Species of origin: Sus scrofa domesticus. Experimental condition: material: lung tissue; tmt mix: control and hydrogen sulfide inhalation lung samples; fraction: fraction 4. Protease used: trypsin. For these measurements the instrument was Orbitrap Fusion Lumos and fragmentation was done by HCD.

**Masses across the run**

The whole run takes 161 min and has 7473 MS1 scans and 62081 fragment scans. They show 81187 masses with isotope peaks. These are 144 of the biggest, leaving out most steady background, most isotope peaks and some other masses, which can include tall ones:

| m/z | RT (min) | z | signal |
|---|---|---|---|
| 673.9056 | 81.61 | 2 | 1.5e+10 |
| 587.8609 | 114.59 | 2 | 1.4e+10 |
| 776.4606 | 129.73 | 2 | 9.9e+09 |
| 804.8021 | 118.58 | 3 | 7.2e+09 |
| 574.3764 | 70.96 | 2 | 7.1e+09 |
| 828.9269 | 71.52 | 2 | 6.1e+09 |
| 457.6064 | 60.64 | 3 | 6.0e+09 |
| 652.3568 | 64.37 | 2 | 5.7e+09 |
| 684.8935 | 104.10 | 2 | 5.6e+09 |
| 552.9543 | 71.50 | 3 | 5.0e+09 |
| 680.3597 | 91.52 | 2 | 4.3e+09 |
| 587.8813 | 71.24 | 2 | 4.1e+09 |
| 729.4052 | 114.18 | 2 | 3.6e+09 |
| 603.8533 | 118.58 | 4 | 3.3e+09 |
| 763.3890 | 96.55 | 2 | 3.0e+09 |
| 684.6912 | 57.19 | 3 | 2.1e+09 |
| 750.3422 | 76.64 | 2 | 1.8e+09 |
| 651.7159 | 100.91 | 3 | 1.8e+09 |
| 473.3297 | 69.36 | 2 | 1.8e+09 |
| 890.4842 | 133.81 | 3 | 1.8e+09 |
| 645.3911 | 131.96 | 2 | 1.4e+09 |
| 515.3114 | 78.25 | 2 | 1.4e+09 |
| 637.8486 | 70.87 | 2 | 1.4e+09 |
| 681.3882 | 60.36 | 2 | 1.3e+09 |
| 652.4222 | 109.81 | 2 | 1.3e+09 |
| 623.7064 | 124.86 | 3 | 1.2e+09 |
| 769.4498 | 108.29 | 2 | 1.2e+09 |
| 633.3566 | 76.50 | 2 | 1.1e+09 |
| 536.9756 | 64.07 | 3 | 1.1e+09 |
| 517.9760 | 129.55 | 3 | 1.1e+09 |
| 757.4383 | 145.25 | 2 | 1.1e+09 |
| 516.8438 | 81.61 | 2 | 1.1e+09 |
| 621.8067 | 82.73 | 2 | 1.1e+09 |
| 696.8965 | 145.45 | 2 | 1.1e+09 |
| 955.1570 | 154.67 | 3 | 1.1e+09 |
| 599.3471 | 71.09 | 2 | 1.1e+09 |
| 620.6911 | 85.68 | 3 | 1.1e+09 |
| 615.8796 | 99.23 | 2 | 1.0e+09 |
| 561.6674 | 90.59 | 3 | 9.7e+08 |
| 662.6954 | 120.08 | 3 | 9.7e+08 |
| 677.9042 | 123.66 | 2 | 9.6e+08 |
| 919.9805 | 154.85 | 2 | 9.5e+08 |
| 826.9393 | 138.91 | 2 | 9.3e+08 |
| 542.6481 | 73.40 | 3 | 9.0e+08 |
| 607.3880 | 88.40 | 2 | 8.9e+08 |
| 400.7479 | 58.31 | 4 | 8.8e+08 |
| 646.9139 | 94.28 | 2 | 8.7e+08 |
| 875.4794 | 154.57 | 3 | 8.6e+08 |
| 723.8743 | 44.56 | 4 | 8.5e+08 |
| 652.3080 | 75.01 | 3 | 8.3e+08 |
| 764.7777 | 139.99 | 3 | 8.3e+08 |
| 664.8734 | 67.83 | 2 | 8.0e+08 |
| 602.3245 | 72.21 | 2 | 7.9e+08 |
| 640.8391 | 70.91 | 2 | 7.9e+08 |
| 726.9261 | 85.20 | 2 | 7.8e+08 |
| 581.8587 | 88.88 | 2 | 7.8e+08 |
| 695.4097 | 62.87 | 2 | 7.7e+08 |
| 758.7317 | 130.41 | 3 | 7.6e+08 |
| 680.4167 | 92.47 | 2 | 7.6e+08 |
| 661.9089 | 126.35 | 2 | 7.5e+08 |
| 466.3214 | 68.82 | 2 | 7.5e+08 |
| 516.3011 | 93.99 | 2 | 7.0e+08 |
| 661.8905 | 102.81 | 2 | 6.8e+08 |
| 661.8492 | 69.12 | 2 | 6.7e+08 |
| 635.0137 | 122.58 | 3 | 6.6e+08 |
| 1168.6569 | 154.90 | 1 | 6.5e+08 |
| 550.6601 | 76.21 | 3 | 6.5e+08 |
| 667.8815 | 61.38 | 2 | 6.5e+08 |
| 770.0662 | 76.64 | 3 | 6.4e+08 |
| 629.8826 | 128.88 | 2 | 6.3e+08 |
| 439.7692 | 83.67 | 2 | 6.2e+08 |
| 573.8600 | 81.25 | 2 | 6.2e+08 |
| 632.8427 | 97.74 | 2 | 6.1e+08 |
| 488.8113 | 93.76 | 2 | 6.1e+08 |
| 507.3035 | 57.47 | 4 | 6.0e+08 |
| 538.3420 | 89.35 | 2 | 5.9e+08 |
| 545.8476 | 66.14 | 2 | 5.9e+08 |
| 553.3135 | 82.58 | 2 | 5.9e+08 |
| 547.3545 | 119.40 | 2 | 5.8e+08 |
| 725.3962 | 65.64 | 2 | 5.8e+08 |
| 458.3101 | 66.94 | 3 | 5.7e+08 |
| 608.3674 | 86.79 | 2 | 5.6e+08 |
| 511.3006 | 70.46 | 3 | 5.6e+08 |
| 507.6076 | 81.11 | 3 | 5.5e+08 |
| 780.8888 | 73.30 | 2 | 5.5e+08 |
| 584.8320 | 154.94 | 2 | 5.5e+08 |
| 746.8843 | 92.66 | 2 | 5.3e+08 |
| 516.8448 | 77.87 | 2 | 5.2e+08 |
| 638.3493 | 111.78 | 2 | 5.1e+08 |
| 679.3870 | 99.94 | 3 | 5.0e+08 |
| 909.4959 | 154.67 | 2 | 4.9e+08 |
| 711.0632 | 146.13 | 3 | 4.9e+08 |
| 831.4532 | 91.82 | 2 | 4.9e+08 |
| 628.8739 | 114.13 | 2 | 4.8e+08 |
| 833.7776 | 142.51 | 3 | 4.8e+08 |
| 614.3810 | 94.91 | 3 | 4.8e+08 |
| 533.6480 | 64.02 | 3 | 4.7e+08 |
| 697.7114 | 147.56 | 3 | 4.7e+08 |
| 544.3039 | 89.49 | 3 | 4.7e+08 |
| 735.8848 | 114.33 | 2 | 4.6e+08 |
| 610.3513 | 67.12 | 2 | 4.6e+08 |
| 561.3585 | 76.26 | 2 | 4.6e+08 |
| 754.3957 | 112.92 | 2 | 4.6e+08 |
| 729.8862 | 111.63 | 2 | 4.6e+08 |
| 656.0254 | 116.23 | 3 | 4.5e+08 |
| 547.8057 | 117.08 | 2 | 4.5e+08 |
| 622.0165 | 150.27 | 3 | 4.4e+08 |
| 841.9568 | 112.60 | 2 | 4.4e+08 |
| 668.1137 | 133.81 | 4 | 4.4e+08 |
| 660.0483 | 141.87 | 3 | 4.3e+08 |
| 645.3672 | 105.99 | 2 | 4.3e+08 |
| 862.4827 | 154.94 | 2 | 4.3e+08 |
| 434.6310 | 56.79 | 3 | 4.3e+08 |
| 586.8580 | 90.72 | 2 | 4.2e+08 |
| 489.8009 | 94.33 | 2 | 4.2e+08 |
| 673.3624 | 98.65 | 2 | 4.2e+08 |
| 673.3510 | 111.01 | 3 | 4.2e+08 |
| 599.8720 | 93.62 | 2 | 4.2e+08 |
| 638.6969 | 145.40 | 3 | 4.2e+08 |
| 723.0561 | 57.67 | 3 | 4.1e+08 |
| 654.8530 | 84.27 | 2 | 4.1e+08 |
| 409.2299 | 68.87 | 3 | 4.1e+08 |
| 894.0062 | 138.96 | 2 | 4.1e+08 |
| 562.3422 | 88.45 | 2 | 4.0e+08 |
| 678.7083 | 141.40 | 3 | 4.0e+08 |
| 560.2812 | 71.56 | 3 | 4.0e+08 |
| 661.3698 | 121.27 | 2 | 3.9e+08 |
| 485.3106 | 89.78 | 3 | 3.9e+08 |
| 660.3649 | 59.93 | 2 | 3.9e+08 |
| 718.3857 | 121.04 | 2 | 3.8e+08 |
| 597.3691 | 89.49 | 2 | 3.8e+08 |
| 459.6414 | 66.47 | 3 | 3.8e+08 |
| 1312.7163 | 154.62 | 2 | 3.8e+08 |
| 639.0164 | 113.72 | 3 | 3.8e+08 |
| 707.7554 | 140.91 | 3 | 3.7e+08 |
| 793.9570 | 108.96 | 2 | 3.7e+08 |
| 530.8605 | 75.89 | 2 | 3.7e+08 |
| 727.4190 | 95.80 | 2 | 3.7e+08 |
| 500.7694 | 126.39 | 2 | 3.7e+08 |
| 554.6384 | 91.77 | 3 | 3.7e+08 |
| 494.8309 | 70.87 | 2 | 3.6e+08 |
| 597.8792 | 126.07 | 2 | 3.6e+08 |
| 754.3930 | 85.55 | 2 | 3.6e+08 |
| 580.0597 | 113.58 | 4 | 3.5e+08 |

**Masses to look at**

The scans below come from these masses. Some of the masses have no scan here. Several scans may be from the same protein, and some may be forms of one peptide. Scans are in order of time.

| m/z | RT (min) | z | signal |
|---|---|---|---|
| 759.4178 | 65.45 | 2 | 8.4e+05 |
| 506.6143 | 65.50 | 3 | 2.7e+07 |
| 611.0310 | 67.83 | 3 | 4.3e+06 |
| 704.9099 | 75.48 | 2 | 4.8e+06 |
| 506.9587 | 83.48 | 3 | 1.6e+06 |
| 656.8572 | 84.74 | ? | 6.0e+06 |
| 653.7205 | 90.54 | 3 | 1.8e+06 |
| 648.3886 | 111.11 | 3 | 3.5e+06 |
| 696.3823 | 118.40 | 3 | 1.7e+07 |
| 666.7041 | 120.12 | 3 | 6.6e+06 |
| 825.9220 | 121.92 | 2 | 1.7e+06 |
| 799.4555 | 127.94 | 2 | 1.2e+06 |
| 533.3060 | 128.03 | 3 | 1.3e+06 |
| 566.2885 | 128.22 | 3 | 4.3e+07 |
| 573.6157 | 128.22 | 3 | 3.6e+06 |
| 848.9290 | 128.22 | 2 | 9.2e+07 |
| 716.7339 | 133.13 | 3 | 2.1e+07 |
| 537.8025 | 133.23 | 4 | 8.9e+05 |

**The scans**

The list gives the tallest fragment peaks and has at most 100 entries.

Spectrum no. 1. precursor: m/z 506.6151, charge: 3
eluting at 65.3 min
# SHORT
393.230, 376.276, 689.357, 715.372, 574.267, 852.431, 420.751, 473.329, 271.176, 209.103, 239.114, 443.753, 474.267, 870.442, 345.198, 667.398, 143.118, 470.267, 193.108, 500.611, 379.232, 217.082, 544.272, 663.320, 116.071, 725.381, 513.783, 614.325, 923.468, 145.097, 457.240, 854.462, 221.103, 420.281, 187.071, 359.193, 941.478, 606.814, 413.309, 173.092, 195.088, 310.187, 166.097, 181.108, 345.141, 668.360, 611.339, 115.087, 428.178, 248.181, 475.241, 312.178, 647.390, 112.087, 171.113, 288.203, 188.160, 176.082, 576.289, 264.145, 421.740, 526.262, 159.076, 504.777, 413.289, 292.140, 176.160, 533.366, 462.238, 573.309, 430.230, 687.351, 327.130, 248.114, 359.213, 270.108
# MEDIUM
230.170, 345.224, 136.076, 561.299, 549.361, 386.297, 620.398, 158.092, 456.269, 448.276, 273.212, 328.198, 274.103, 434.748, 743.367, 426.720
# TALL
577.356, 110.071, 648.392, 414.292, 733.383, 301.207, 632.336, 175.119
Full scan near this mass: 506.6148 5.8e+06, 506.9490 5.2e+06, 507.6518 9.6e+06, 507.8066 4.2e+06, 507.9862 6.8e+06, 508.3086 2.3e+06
Top hit: [TMT6plex]-AIYAHTASEGLR
Posterior probability: 99%
Explained peaks: 175.12 [y1+], 288.20 [y2+], 345.22 [y3+], 474.27 [y4+], 561.30 [y5+], 632.34 [y6+], 733.38 [y7+], 870.44 [y8+], 941.48 [y9+], 301.21 [b1+], 414.29 [b2+], 577.36 [b3+], 648.39 [b4+], 393.23 [b5++], 443.75 [b6++], 158.09 [y1-NH3+], 271.18 [y2-NH3+], 328.20 [y3-NH3+], 457.24 [y4-NH3+], 544.27 [y5-NH3+], 614.33 [y6-H2O+], 715.37 [y7-H2O+], 852.43 [y8-H2O+], 426.72 [y8-H2O++], 923.47 [y9-H2O+], 462.24 [y9-H2O++], 434.75 [b6-H2O++], 470.27 [b7-H2O++], 513.78 [b8-H2O++], 606.81 [b10-H2O++], 273.21 [a1+], 386.30 [a2+], 549.36 [a3+], 620.40 [a4+], 500.61 [parent-H2O+++], 143.12 [int GL-CO], 145.10 [int TA-CO], 159.08 [int AS], 171.11 [int GL], 173.09 [int TA], 181.11 [int AH-CO], 187.07 [int EG], 209.10 [int AH], 217.08 [int SE], 221.10 [int HT-H2O], 239.11 [int HT], 274.10 [int SEG], 345.14 [int ASEG], 110.07 [immonium H], 112.09 [immonium R-NH3], 136.08 [immonium Y], 230.17 [whole tag]

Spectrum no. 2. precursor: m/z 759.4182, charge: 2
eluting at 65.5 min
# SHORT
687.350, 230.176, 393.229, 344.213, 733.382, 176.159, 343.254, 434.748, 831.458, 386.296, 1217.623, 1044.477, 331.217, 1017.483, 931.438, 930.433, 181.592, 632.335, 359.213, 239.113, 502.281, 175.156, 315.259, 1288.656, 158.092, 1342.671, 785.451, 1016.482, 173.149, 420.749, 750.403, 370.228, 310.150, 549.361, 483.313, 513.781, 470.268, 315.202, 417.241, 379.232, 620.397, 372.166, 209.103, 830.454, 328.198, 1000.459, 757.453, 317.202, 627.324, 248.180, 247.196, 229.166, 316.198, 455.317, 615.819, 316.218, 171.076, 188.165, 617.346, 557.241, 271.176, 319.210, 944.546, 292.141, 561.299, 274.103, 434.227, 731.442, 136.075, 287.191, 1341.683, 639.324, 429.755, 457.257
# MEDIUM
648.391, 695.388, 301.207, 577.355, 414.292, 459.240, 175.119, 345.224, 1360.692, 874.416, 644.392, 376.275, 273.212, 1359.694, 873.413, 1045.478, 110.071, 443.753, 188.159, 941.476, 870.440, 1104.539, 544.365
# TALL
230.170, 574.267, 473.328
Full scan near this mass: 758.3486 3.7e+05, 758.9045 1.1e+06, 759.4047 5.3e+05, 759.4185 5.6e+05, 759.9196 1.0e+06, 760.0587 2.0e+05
The same neutral mass as scan 1, in a different charge state and at about the same time. Shared peaks include scan 1's b6++, y1+, y3+, y5+, y6+, y7+, y8+ and y9+.
Top hit: [TMT6plex]-AIYAHTASEGLR
Posterior probability: 99%
Explained peaks: 175.12 [y1+], 345.22 [y3+], 561.30 [y5+], 632.34 [y6+], 733.38 [y7+], 870.44 [y8+], 941.48 [y9+], 1104.54 [y10+], 1217.62 [y11+], 301.21 [b1+], 414.29 [b2+], 577.36 [b3+], 648.39 [b4+], 785.45 [b5+], 443.75 [b6++], 615.82 [b10++], 158.09 [y1-NH3+], 271.18 [y2-NH3+], 328.20 [y3-NH3+], 434.75 [b6-H2O++], 470.27 [b7-H2O++], 513.78 [b8-H2O++], 273.21 [a1+], 386.30 [a2+], 549.36 [a3+], 620.40 [a4+], 757.45 [a5+], 274.10 [int SEG], 292.14 [int AHT-H2O], 310.15 [int AHT], 372.17 [int YAH], 110.07 [immonium H], 136.08 [immonium Y], 230.17 [whole tag]

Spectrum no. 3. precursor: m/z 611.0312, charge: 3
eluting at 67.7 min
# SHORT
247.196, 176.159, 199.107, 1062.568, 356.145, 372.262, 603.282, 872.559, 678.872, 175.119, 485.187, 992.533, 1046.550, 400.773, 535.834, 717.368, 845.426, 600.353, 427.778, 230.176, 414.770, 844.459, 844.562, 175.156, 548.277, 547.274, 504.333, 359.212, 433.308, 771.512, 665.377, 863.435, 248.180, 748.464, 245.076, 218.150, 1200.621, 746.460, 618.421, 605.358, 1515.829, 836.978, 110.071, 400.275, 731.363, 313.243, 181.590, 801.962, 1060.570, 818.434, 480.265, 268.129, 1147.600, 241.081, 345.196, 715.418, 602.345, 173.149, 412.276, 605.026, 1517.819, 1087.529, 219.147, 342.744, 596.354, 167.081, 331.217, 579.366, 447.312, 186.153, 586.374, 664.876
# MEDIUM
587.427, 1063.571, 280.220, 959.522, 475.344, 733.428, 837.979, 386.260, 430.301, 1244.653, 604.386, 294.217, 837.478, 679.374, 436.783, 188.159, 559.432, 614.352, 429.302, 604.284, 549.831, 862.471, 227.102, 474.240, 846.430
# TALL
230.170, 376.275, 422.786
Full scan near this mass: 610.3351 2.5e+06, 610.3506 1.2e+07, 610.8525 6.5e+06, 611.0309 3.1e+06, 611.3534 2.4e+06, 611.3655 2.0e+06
Top hit: [TMT6plex]-K[TMT6plex]PSTPEEEVK[TMT6plex]
Posterior probability: 99%
Explained peaks: 376.28 [y1+], 475.34 [y2+], 604.39 [y3+], 733.43 [y4+], 862.47 [y5+], 959.52 [y6+], 480.27 [y6++], 1060.57 [y7+], 1147.60 [y8+], 1244.65 [y9+], 587.43 [b1+], 294.22 [b1++], 342.74 [b2++], 771.51 [b3+], 386.26 [b3++], 872.56 [b4+], 436.78 [b4++], 549.83 [b6++], 614.35 [b7++], 678.87 [b8++], 586.37 [y3-H2O+], 715.42 [y4-H2O+], 844.46 [y5-H2O+], 427.78 [b4-H2O++], 559.43 [a1+], 844.56 [a4+], 605.03 [parent-H2O+++], 605.36 [parent-NH3+++], 356.15 [int PEE], 485.19 [int PEEE], 230.17 [whole tag]

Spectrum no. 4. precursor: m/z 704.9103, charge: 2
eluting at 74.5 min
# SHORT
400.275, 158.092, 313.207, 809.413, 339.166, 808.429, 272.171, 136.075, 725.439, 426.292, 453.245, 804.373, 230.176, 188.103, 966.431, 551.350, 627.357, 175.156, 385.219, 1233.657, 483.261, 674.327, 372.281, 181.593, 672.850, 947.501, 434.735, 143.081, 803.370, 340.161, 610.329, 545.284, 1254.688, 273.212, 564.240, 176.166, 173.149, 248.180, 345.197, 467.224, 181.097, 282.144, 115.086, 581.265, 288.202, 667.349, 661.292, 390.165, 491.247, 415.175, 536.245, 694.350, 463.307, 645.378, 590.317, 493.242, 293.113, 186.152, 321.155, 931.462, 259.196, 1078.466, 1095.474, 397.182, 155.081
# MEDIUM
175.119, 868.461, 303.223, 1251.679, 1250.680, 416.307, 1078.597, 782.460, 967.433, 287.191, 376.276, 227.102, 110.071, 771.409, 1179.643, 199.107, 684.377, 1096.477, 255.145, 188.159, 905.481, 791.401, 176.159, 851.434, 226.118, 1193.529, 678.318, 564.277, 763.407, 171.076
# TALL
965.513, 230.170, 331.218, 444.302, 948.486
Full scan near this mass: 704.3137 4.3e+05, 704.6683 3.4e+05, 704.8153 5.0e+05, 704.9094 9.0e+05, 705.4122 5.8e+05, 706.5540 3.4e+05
Top hit: [TMT6plex]-TLPPSGPQNLR
Posterior probability: 99%
Explained peaks: 175.12 [y1+], 288.20 [y2+], 627.36 [y5+], 684.38 [y6+], 771.41 [y7+], 868.46 [y8+], 434.74 [y8++], 965.51 [y9+], 483.26 [y9++], 1078.60 [y10+], 331.22 [b1+], 444.30 [b2+], 725.44 [b5+], 782.46 [b6+], 158.09 [y1-NH3+], 385.22 [y3-NH3+], 610.33 [y5-NH3+], 667.35 [y6-NH3+], 851.43 [y8-NH3+], 947.50 [y9-H2O+], 948.49 [y9-NH3+], 426.29 [b2-H2O+], 303.22 [a1+], 416.31 [a2+], 155.08 [int GP], 226.12 [int PQ], 282.14 [int PPS], 339.17 [int PPSG], 340.16 [int PQN], 397.18 [int GPQN], 453.25 [int PQNL], 467.22 [int PSGPQ], 564.28 [int PPSGPQ], 581.27 [int PSGPQN], 230.17 [whole tag]

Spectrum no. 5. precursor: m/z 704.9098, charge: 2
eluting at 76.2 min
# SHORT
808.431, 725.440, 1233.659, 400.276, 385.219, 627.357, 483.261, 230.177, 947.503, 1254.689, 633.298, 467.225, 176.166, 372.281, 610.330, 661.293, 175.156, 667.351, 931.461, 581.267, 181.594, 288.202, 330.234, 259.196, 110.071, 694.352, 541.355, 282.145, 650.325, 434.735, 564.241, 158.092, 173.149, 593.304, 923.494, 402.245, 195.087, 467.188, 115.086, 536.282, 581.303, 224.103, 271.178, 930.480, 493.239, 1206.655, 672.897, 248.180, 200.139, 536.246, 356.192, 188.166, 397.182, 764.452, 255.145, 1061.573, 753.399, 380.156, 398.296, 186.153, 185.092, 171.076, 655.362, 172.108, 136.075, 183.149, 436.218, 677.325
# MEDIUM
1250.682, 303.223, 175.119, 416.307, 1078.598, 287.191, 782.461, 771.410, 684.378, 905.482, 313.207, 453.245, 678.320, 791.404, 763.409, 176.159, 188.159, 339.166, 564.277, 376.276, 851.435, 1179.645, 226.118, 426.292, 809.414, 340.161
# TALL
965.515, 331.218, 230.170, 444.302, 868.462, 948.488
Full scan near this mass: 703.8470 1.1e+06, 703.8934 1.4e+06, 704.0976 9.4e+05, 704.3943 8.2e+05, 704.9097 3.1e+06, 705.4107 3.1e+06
Same precursor as scan 4, but 2 min later. The peaks in common include that scan's y5+, y6+, y7+, y8+, y8++, y9+, y9++ and y10+.
Top hit: [TMT6plex]-TLPPSGPQNLR
Posterior probability: 99%
Explained peaks: 175.12 [y1+], 288.20 [y2+], 402.25 [y3+], 627.36 [y5+], 684.38 [y6+], 771.41 [y7+], 868.46 [y8+], 434.74 [y8++], 965.52 [y9+], 483.26 [y9++], 1078.60 [y10+], 331.22 [b1+], 444.30 [b2+], 541.36 [b3+], 725.44 [b5+], 782.46 [b6+], 158.09 [y1-NH3+], 271.18 [y2-NH3+], 385.22 [y3-NH3+], 610.33 [y5-NH3+], 667.35 [y6-NH3+], 753.40 [y7-H2O+], 851.44 [y8-NH3+], 947.50 [y9-H2O+], 948.49 [y9-NH3+], 1061.57 [y10-NH3+], 426.29 [b2-H2O+], 764.45 [b6-H2O+], 303.22 [a1+], 416.31 [a2+], 185.09 [int PS], 226.12 [int PQ], 282.15 [int PPS], 339.17 [int PPSG], 340.16 [int PQN], 356.19 [int QNL], 397.18 [int GPQN], 436.22 [int PPSGP], 453.25 [int PQNL], 467.23 [int PSGPQ], 564.28 [int PPSGPQ], 581.27 [int PSGPQN], 230.17 [whole tag]

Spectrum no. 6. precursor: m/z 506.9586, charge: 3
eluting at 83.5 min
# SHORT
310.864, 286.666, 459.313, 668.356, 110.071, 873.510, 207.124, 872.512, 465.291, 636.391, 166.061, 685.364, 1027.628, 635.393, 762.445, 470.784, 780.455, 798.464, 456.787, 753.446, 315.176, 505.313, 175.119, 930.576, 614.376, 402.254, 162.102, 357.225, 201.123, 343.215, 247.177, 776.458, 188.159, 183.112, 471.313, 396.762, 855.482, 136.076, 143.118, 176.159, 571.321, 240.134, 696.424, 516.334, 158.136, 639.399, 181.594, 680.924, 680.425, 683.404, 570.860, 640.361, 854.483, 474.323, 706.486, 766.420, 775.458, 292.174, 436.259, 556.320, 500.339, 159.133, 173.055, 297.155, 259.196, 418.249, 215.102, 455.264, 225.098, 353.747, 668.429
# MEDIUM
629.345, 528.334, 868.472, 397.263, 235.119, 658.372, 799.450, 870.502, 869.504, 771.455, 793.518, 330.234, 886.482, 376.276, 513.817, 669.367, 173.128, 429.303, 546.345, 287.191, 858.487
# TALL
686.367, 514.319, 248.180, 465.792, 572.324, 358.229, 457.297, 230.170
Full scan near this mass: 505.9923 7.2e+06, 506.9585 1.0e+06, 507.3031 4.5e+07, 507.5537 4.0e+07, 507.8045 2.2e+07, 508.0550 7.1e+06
Top hit: [TMT6plex]-GALGPAGPP[Oxidation]GGPGLR
Posterior probability: 45%
Competing matches: [TMT6plex]-GALGPAGPPGGP[Oxidation]GLR [30%]; none of these [25%]
These differ only in where the modification sits.
Explained peaks, assuming the first: 175.12 [y1+], 556.32 [y6+], 669.37 [y7+], 766.42 [y8+], 287.19 [b1+], 358.23 [b2+], 471.31 [b3+], 528.33 [b4+], 696.42 [b6+], 753.45 [b7+], 259.20 [a1+], 330.23 [a2+], 500.34 [a4+], 668.43 [a6+], 230.17 [whole tag]

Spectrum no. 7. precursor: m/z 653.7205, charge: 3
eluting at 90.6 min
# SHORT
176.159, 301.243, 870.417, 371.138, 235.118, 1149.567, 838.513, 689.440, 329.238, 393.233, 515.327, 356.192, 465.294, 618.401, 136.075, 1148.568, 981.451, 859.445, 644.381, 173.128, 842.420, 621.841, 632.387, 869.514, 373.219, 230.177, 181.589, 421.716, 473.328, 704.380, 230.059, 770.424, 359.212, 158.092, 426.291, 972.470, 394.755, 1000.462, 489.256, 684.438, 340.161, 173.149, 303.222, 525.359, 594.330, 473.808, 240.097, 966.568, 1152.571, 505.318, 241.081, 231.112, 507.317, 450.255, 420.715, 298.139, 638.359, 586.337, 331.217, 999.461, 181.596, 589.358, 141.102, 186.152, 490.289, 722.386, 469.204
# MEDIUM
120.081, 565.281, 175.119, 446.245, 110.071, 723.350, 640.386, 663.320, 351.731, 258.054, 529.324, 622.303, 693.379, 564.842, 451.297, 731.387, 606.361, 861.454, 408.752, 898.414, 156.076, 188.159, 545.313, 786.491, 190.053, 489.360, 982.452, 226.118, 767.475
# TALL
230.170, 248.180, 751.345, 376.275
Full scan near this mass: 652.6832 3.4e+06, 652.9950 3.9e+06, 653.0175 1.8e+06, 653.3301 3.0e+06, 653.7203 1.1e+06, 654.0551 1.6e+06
Top hit: [TMT6plex]-K[TMT6plex]DNIQAM[Oxidation]VIVPTR
Posterior probability: 90%
Explained peaks: 175.12 [y1+], 373.22 [y3+], 684.44 [y6+], 351.73 [b2++], 408.75 [b3++], 465.29 [b4++], 529.32 [b5++], 564.84 [b6++], 638.36 [b7++], 158.09 [y1-NH3+], 356.19 [y3-NH3+], 767.48 [y7-CH4SO+], 838.51 [y8-CH4SO+], 966.57 [y9-CH4SO+], 632.39 [parent-CH4SO+++], 230.17 [whole tag]

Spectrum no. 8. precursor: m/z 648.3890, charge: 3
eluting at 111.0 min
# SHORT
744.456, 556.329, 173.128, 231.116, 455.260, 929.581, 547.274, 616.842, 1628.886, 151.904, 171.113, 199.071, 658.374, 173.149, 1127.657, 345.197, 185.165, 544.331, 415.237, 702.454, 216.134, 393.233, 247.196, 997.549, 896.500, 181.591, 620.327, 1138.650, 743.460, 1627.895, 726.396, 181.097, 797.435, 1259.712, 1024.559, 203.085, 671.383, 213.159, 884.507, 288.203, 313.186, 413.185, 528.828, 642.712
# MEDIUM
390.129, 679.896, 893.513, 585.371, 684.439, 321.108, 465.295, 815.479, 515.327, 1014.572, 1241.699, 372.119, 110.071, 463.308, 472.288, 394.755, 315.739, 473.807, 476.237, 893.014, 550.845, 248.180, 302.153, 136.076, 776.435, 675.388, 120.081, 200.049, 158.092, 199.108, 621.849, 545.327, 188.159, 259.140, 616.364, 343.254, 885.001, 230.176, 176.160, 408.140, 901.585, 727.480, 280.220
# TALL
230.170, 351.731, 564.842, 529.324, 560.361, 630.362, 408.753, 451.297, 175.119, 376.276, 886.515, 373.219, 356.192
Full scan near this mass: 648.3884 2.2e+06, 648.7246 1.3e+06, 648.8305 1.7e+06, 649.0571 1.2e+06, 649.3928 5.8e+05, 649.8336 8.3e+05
Relative to scan 7, the neutral mass is about 15.99 Da lighter. Shared peaks include that scan's b2++, b3++, b4++, b5++, b6++, y1+, y3+ and y6+. Moved by the same mass, divided by the ion's charge: that scan's b7++ to 630.36.
Top hit: [TMT6plex]-K[TMT6plex]DNIQAMVIVPTR
Posterior probability: 99%
Explained peaks: 175.12 [y1+], 373.22 [y3+], 472.29 [y4+], 585.37 [y5+], 684.44 [y6+], 815.48 [y7+], 886.52 [y8+], 1014.57 [y9+], 1127.66 [y10+], 1241.70 [y11+], 702.45 [b2+], 351.73 [b2++], 408.75 [b3++], 929.58 [b4+], 465.30 [b4++], 529.32 [b5++], 564.84 [b6++], 1259.71 [b7+], 630.36 [b7++], 679.90 [b8++], 158.09 [y1-NH3+], 259.14 [y2-NH3+], 356.19 [y3-NH3+], 455.26 [y4-NH3+], 997.55 [y9-NH3+], 556.33 [b6-NH3++], 621.85 [b7-NH3++], 671.38 [b8-NH3++], 901.59 [a4+], 642.71 [parent-NH3+++], 171.11 [int PT-CO], 181.10 [int PT-H2O], 185.17 [int VI-CO], 199.11 [int PT], 203.09 [int AM], 213.16 [int VI], 231.12 [int MV], 302.15 [int AMV], 313.19 [int IQA], 415.24 [int AMVI], 230.17 [whole tag]

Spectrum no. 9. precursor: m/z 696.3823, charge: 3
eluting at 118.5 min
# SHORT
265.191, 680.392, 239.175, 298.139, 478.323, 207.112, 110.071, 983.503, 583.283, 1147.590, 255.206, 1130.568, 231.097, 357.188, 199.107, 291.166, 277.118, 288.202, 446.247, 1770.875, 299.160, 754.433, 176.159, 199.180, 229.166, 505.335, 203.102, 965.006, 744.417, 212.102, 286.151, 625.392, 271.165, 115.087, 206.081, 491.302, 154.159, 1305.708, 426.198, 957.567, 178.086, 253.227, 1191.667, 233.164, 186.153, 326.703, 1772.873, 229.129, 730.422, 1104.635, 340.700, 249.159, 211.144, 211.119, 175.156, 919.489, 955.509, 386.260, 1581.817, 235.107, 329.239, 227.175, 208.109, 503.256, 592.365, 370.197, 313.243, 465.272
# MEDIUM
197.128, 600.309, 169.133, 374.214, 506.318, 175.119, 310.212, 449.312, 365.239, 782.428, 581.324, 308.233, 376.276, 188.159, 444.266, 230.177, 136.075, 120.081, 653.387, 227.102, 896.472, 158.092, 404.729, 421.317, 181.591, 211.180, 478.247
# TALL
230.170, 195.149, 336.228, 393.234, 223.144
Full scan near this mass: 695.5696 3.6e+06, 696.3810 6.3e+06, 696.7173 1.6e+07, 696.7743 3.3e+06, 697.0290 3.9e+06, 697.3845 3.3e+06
Top hit: [TMT6plex]-YIFENSFK[TMT6plex]PEAGAR
Posterior probability: 99%
Explained peaks: 175.12 [y1+], 374.21 [y4+], 503.26 [y5+], 600.31 [y6+], 957.57 [y7+], 1104.64 [y8+], 1191.67 [y9+], 1305.71 [y10+], 1581.82 [y12+], 393.23 [b1+], 506.32 [b2+], 653.39 [b3+], 782.43 [b4+], 896.47 [b5+], 983.50 [b6+], 1130.57 [b7+], 744.42 [b8++], 158.09 [y1-NH3+], 229.13 [y2-NH3+], 286.15 [y3-NH3+], 357.19 [y4-NH3+], 583.28 [y6-NH3+], 365.24 [a1+], 478.32 [a2+], 625.39 [a3+], 754.43 [a4+], 955.51 [a6+], 298.14 [int PEA], 426.20 [int PEAGA], 592.37 [int SFK[TMT6plex]], 120.08 [immonium F], 136.08 [immonium Y], 230.17 [whole tag]

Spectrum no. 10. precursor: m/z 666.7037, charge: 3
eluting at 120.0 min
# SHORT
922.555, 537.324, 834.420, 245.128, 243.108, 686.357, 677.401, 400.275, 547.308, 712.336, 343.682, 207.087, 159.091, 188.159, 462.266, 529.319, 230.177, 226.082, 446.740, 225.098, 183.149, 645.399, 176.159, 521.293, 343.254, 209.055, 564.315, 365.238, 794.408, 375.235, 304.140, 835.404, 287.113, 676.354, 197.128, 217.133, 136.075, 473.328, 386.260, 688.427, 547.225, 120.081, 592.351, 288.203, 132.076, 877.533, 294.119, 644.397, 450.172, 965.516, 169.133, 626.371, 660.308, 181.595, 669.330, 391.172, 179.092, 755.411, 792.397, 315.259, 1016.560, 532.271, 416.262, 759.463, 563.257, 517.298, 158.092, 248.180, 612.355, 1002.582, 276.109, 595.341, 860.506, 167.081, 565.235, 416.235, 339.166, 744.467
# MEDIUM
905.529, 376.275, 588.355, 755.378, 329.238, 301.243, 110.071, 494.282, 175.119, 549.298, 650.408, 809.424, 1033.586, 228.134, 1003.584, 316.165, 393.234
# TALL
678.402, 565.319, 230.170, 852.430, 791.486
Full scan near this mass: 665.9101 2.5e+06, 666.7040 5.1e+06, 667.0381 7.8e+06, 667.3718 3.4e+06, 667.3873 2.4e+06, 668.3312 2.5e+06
Top hit: [TMT6plex]-YTAILNQIPS[Dehydrated]HSSSIR
Posterior probability: 90%
Explained peaks: 175.12 [y1+], 288.20 [y2+], 375.24 [y3+], 462.27 [y4+], 549.30 [y5+], 686.36 [y6+], 343.68 [y6++], 755.38 [y7+], 852.43 [y8+], 965.52 [y9+], 393.23 [b1+], 494.28 [b2+], 565.32 [b3+], 678.40 [b4+], 791.49 [b5+], 905.53 [b6+], 1033.59 [b7+], 158.09 [y1-NH3+], 532.27 [y5-NH3+], 669.33 [y6-NH3+], 834.42 [y8-H2O+], 835.40 [y8-NH3+], 547.31 [b3-H2O+], 1016.56 [b7-NH3+], 365.24 [a1+], 537.32 [a3+], 650.41 [a4+], 877.53 [a6+], 167.08 [int PS[Dehydrated]], 179.09 [int S[Dehydrated]H-CO], 207.09 [int S[Dehydrated]H], 225.10 [int HS], 228.13 [int LN], 243.11 [int NQ], 276.11 [int S[Dehydrated]HS-H2O], 294.12 [int S[Dehydrated]HS], 304.14 [int PS[Dehydrated]H], 391.17 [int PS[Dehydrated]HS], 565.24 [int PS[Dehydrated]HSSS], 110.07 [immonium H], 136.08 [immonium Y], 230.17 [whole tag]

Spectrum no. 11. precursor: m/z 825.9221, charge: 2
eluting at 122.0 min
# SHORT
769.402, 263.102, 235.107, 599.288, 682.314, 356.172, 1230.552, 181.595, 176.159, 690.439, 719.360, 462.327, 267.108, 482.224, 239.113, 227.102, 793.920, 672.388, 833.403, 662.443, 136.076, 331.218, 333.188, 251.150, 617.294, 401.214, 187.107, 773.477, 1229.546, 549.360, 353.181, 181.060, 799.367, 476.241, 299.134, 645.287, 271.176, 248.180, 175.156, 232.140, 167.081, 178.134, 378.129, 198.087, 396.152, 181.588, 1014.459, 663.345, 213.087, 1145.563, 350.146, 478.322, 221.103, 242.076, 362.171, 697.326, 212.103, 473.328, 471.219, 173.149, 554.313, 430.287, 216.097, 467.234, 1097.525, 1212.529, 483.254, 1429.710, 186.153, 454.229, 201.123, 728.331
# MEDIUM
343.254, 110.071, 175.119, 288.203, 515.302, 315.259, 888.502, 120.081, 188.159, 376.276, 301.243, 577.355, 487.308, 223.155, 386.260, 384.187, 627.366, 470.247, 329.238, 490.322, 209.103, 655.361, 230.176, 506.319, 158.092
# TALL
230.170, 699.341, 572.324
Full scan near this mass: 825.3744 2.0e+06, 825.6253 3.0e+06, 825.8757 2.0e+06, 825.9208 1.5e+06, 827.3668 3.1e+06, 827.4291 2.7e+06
Top hit: [TMT6plex]-LFSLM[Oxidation]DPNSPER
Posterior probability: 99%
Explained peaks: 175.12 [y1+], 401.21 [y3+], 699.34 [y6+], 343.25 [b1+], 490.32 [b2+], 577.36 [b3+], 690.44 [b4+], 158.09 [y1-NH3+], 384.19 [y3-NH3+], 471.22 [y4-NH3+], 682.31 [y6-NH3+], 1097.53 [y10-CH4SO+], 773.48 [b5-CH4SO+], 888.50 [b6-CH4SO+], 315.26 [a1+], 462.33 [a2+], 549.36 [a3+], 662.44 [a4+], 793.92 [parent-CH4SO++], 299.13 [int PNS], 120.08 [immonium F], 230.17 [whole tag]
Probably mixed in: [TMT6plex]-VGEGM[Oxidation]NM[Oxidation]GSDFDVFAHITNNTAEEHTGR, 4+, precursor 825.12. Ions: 232.14 [y2+], 333.19 [y3+], 386.26 [b2+], 470.25 [y4+], 515.30 [b3+], 572.32 [b4+], 599.29 [y5+], 719.36 [b5+], 728.33 [y6+], 799.37 [y7+], 833.40 [b6+], 1014.46 [y9+], 1229.55 [y11+]

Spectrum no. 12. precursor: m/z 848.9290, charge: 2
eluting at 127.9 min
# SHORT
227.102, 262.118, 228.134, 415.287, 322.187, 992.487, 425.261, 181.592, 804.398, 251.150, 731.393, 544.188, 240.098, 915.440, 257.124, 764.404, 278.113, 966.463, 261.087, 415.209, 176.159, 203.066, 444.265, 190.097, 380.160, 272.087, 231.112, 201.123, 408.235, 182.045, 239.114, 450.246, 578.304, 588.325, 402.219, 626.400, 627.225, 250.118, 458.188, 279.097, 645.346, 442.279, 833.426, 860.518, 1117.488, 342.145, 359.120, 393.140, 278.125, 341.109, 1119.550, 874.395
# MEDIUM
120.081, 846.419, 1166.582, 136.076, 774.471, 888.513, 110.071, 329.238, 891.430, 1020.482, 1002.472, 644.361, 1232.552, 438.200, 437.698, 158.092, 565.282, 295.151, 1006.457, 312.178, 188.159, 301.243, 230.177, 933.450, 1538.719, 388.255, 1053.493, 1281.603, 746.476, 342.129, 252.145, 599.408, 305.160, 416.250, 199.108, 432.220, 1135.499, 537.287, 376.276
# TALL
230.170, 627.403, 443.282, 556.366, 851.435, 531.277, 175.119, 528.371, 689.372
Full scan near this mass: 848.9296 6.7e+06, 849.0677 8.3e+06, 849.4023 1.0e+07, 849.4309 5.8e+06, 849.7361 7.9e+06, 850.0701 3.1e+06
Top hit: [TMT6plex]-WDISDSSVQQFR
Posterior probability: 99%
Explained peaks: 175.12 [y1+], 322.19 [y2+], 450.25 [y3+], 578.30 [y4+], 764.40 [y6+], 851.44 [y7+], 966.46 [y8+], 1053.49 [y9+], 1166.58 [y10+], 1281.60 [y11+], 416.25 [b1+], 531.28 [b2+], 644.36 [b3+], 731.39 [b4+], 846.42 [b5+], 933.45 [b6+], 1020.48 [b7+], 1119.55 [b8+], 158.09 [y1-NH3+], 305.16 [y2-NH3+], 833.43 [y7-H2O+], 915.44 [b6-H2O+], 1002.47 [b7-H2O+], 388.26 [a1+], 992.49 [a7+], 120.08 [immonium F], 230.17 [whole tag]

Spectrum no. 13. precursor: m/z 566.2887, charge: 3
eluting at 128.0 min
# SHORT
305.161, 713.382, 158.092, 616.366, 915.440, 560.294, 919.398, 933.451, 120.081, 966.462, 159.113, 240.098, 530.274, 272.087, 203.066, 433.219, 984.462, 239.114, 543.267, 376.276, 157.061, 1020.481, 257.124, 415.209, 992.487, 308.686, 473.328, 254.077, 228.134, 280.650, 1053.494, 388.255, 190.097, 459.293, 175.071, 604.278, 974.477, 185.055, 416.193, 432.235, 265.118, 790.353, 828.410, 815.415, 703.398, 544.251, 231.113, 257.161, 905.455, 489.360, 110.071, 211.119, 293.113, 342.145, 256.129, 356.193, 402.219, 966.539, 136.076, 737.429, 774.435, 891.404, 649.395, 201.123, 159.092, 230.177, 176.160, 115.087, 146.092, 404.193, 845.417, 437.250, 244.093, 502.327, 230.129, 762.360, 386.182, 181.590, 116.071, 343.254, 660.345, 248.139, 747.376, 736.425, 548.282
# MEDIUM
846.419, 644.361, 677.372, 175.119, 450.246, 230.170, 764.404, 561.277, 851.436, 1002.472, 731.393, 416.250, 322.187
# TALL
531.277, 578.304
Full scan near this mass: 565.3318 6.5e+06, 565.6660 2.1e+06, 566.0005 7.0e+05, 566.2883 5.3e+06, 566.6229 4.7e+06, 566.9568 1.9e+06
Same neutral mass as scan 12, at another charge and at about the same time. Recurring here: scan 12's y1+, y2+, y3+, y4+, y6+, y7+, y8+ and y9+.
Top hit: [TMT6plex]-WDISDSSVQQFR
Posterior probability: 99%
Explained peaks: 175.12 [y1+], 322.19 [y2+], 450.25 [y3+], 578.30 [y4+], 677.37 [y5+], 764.40 [y6+], 851.44 [y7+], 966.46 [y8+], 1053.49 [y9+], 416.25 [b1+], 531.28 [b2+], 644.36 [b3+], 731.39 [b4+], 846.42 [b5+], 933.45 [b6+], 1020.48 [b7+], 158.09 [y1-NH3+], 305.16 [y2-NH3+], 432.24 [y3-H2O+], 433.22 [y3-NH3+], 560.29 [y4-H2O+], 561.28 [y4-NH3+], 660.35 [y5-NH3+], 747.38 [y6-NH3+], 713.38 [b4-H2O+], 828.41 [b5-H2O+], 915.44 [b6-H2O+], 1002.47 [b7-H2O+], 388.26 [a1+], 616.37 [a3+], 703.40 [a4+], 905.46 [a6+], 992.49 [a7+], 157.06 [int SS-H2O], 175.07 [int SS], 185.06 [int SD-H2O], 201.12 [int IS], 203.07 [int SD], 228.13 [int VQ], 257.12 [int QQ], 356.19 [int VQQ], 404.19 [int QQF], 120.08 [immonium F], 159.09 [immonium W], 230.17 [whole tag]

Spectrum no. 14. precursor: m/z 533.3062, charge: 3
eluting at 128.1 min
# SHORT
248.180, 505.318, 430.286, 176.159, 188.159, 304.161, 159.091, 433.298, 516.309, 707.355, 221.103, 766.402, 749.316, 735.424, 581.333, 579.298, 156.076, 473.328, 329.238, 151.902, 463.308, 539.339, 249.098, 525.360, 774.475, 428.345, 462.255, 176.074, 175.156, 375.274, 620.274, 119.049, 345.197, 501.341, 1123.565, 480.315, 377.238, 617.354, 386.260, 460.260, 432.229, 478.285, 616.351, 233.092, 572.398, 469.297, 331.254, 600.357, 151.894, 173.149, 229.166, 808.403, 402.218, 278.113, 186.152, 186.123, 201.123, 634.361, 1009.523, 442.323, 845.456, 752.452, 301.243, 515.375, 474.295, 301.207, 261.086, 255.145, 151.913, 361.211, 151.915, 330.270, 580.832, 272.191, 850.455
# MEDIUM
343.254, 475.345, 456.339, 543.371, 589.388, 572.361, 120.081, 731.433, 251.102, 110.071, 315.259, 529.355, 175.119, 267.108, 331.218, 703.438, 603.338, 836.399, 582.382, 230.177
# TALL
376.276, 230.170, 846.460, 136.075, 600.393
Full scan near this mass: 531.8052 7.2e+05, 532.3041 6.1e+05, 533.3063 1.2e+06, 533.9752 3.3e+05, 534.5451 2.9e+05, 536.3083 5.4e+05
Top hit: [TMT6plex]-LLSGMDYNVK[TMT6plex]
Posterior probability: 99%
Explained peaks: 376.28 [y1+], 475.35 [y2+], 589.39 [y3+], 752.45 [y4+], 343.25 [b1+], 456.34 [b2+], 543.37 [b3+], 600.39 [b4+], 731.43 [b5+], 846.46 [b6+], 1009.52 [b7+], 1123.57 [b8+], 572.36 [y3-NH3+], 735.42 [y4-NH3+], 850.46 [y5-NH3+], 525.36 [b3-H2O+], 582.38 [b4-H2O+], 315.26 [a1+], 428.35 [a2+], 515.38 [a3+], 572.40 [a4+], 703.44 [a5+], 201.12 [int LS], 278.11 [int YN], 136.08 [immonium Y], 230.17 [whole tag]

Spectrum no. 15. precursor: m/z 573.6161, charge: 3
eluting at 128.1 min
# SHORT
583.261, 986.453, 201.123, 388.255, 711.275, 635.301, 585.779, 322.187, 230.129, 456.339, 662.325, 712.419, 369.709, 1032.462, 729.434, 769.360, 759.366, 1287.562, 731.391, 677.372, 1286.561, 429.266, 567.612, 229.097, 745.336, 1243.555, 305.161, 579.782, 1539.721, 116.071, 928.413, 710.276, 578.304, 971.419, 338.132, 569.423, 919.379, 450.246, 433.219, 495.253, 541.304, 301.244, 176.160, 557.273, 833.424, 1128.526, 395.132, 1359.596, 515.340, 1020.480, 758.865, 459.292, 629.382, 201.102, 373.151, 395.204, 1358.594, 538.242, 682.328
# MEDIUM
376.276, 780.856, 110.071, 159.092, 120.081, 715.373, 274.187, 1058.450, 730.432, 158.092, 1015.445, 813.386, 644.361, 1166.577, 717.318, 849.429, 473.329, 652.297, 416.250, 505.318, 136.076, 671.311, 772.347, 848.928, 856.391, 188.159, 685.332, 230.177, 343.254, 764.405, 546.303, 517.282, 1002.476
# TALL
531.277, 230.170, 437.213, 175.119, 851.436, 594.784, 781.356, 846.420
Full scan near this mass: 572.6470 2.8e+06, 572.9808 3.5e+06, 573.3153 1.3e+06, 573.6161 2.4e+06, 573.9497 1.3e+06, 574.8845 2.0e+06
Relative to scan 13, the neutral mass is about 21.98 Da heavier. Shared peaks include scan 13's b4+, y1+, y2+, y3+, y4+, y5+, y6+ and y7+.
Top hit: [TMT6plex]-WDISDSSVQQFR with a sodium ion in place of a proton (+21.982 Da) (unlocalised)
Posterior probability: 90%
Explained peaks: 175.12 [y1+], 322.19 [y2+], 450.25 [y3+], 578.30 [y4+], 677.37 [y5+], 764.41 [y6+], 851.44 [y7+], 538.24 [y9++], 594.78 [y10++], 652.30 [y11++], 416.25 [b1+], 531.28 [b2+], 644.36 [b3+], 731.39 [b4+], 158.09 [y1-NH3+], 305.16 [y2-NH3+], 433.22 [y3-NH3+], 833.42 [y7-H2O+], 971.42 [y8-NH3+], 1058.45 [y9-NH3+], 585.78 [y10-H2O++], 1286.56 [y11-NH3+], 388.26 [a1+], 567.61 [parent-H2O+++], 338.13 [int ISD[Cation:Na]], 120.08 [immonium F], 159.09 [immonium W], 230.17 [whole tag], 1287.56 [y11-NH3+ iso1]

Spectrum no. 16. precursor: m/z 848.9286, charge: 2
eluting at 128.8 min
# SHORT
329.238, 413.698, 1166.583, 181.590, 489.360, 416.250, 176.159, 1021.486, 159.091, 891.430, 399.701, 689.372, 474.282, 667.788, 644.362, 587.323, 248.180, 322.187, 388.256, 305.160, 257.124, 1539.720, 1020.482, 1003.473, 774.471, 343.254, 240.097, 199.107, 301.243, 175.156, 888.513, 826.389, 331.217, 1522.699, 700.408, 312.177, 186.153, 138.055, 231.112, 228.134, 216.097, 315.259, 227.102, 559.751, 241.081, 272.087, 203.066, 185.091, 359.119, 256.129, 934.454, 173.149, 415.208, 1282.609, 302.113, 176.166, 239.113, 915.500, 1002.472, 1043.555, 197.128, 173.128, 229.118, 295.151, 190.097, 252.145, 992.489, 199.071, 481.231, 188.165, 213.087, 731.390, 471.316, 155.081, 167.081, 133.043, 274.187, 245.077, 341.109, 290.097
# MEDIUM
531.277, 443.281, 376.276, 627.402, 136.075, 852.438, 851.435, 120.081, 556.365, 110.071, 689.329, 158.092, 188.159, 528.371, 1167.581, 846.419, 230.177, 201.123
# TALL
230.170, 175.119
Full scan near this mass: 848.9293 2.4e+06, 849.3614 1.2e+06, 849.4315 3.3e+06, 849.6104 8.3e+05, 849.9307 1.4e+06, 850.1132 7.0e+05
The same precursor as scan 12. Shared peaks include that scan's b3+, b4+, b5+, b7+, y1+, y2+, y7+ and y10+.
Top hit: [TMT6plex]-WDISDSSVQQFR
Posterior probability: 99%
Explained peaks: 175.12 [y1+], 322.19 [y2+], 851.44 [y7+], 1166.58 [y10+], 416.25 [b1+], 531.28 [b2+], 644.36 [b3+], 731.39 [b4+], 846.42 [b5+], 1020.48 [b7+], 158.09 [y1-NH3+], 305.16 [y2-NH3+], 1002.47 [b7-H2O+], 388.26 [a1+], 992.49 [a7+], 272.09 [int SDS-H2O], 290.10 [int SDS], 120.08 [immonium F], 159.09 [immonium W], 230.17 [whole tag], 852.44 [y7+ iso1], 1021.49 [b7+ iso1], 1167.58 [y10+ iso1]

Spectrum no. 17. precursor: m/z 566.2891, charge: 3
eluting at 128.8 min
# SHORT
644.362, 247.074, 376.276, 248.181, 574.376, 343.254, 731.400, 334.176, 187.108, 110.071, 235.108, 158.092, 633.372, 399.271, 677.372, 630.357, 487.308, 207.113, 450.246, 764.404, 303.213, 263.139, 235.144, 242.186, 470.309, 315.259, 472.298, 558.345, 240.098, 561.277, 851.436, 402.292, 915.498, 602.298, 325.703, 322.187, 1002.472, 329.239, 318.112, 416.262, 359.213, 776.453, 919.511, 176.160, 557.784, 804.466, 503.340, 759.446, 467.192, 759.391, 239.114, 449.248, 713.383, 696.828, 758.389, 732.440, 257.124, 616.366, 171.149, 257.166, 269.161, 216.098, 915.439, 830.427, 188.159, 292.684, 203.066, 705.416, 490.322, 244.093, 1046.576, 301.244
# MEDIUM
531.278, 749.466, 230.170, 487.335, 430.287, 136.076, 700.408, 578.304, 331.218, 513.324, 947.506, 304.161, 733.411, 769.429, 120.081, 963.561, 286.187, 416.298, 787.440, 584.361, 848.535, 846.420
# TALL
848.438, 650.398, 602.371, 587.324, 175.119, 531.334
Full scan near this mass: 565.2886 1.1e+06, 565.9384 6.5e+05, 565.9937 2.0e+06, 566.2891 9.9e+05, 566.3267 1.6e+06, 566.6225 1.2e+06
Same precursor as scan 13. Shared peaks include scan 13's b5+, y1+, y2+, y3+, y4+, y5+, y6+ and y7+.
Top hit: [TMT6plex]-WDISDSSVQQFR
Posterior probability: 99%
Explained peaks: 175.12 [y1+], 322.19 [y2+], 450.25 [y3+], 578.30 [y4+], 677.37 [y5+], 764.40 [y6+], 851.44 [y7+], 531.28 [b2+], 644.36 [b3+], 731.40 [b4+], 846.42 [b5+], 158.09 [y1-NH3+], 561.28 [y4-NH3+], 713.38 [b4-H2O+], 915.44 [b6-H2O+], 1002.47 [b7-H2O+], 616.37 [a3+], 120.08 [immonium F], 230.17 [whole tag]

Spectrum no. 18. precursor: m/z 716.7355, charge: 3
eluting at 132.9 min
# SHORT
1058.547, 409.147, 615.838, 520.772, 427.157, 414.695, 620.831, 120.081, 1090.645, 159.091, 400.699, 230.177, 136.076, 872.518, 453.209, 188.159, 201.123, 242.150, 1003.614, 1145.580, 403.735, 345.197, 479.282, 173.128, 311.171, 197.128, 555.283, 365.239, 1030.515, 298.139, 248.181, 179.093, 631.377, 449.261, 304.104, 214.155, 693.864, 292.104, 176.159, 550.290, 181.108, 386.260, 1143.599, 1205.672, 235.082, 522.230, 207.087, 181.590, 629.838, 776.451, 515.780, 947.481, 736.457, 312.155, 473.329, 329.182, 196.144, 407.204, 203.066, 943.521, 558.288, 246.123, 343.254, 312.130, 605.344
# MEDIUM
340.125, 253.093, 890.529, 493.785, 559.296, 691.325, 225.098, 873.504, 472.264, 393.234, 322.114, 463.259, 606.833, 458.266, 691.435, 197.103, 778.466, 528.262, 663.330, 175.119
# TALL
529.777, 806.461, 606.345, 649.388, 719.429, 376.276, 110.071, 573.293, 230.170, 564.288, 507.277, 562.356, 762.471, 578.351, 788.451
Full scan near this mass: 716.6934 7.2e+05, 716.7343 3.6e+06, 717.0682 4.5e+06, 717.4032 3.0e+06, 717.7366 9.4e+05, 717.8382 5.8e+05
Top hit: [TMT6plex]-YNVLSHDSIQISWK[TMT6plex]
Posterior probability: 99%
Explained peaks: 376.28 [y1+], 562.36 [y2+], 649.39 [y3+], 762.47 [y4+], 890.53 [y5+], 1003.61 [y6+], 1090.65 [y7+], 1205.67 [y8+], 393.23 [b1+], 507.28 [b2+], 606.35 [b3+], 719.43 [b4+], 806.46 [b5+], 943.52 [b6+], 472.26 [b6++], 1058.55 [b7+], 529.78 [b7++], 1145.58 [b8+], 573.29 [b8++], 629.84 [b9++], 693.86 [b10++], 631.38 [y3-H2O+], 872.52 [y5-H2O+], 873.50 [y5-NH3+], 788.45 [b5-H2O+], 463.26 [b6-H2O++], 520.77 [b7-H2O++], 564.29 [b8-H2O++], 620.83 [b9-H2O++], 365.24 [a1+], 479.28 [a2+], 578.35 [a3+], 691.44 [a4+], 778.47 [a5+], 173.13 [int LS-CO], 197.10 [int SH-CO], 201.12 [int LS], 203.07 [int DS], 207.09 [int SH-H2O], 214.16 [int IQ-CO], 225.10 [int SH], 242.15 [int IQ], 253.09 [int HD], 311.17 [int SIQ-H2O], 322.11 [int SHD-H2O], 329.18 [int SIQ], 340.13 [int SHD], 427.16 [int SHDS], 453.21 [int LSHD], 110.07 [immonium H], 136.08 [immonium Y], 159.09 [immonium W], 230.17 [whole tag]

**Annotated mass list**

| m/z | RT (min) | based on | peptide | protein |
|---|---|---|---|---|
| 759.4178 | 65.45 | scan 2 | [TMT6plex]-AIYAHTASEGLR | Collagen alpha-1(XIV) chain (A0A480LFD9) |
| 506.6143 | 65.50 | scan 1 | [TMT6plex]-AIYAHTASEGLR | Collagen alpha-1(XIV) chain (A0A480LFD9) |
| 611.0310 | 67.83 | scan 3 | [TMT6plex]-K[TMT6plex]PSTPEEEVK[TMT6plex] | Collagen alpha-1(XIV) chain (A0A480LFD9) |
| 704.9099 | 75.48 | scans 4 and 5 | [TMT6plex]-TLPPSGPQNLR | Collagen alpha-1(XIV) chain (A0A480LFD9) |
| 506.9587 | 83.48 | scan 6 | [TMT6plex]-GALGPAGPP[Oxidation]GGPGLR (only a guess) | Collagen alpha-1(XIV) chain (A0A480LFD9), if the peptide is right |
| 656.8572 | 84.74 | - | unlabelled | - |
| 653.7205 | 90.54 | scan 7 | [TMT6plex]-K[TMT6plex]DNIQAM[Oxidation]VIVPTR | DDX6 |
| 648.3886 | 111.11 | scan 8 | [TMT6plex]-K[TMT6plex]DNIQAMVIVPTR | DDX6 |
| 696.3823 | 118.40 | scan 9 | [TMT6plex]-YIFENSFK[TMT6plex]PEAGAR | Collagen alpha-1(XIV) chain (A0A480LFD9) |
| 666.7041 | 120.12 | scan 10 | [TMT6plex]-YTAILNQIPS[Dehydrated]HSSSIR | Collagen alpha-1(XIV) chain (A0A480LFD9) |
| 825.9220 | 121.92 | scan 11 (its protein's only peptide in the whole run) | [TMT6plex]-LFSLM[Oxidation]DPNSPER | GET4 (rests on one peptide) |
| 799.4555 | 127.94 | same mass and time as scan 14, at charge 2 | [TMT6plex]-LLSGMDYNVK[TMT6plex] | Collagen alpha-1(XIV) chain (A0A480LFD9) |
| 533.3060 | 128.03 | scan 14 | [TMT6plex]-LLSGMDYNVK[TMT6plex] | Collagen alpha-1(XIV) chain (A0A480LFD9) |
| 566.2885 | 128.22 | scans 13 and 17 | [TMT6plex]-WDISDSSVQQFR | Collagen alpha-1(XIV) chain (A0A480LFD9) |
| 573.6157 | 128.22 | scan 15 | [TMT6plex]-WDISDSSVQQFR with a sodium ion in place of a proton (+21.982 Da) (unlocalised) | Collagen alpha-1(XIV) chain (A0A480LFD9) |
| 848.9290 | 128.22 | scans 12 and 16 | [TMT6plex]-WDISDSSVQQFR | Collagen alpha-1(XIV) chain (A0A480LFD9) |
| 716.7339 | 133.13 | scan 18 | [TMT6plex]-YNVLSHDSIQISWK[TMT6plex] | Collagen alpha-1(XIV) chain (A0A480LFD9) |
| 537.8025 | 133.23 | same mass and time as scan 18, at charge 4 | [TMT6plex]-YNVLSHDSIQISWK[TMT6plex] | Collagen alpha-1(XIV) chain (A0A480LFD9) |

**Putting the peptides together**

- Scans 1, 2, 3, 4, 5, 9, 10, 12, 13, 14, 15, 16, 17 and 18: 8 peptides of Collagen alpha-1(XIV) chain (A0A480LFD9). These scans cover residues 38-51, 158-167, 262-275, 443-454, 774-785, 845-855, 908-917 and 1654-1669 of its 1799 residues. Scan 6 may belong here too.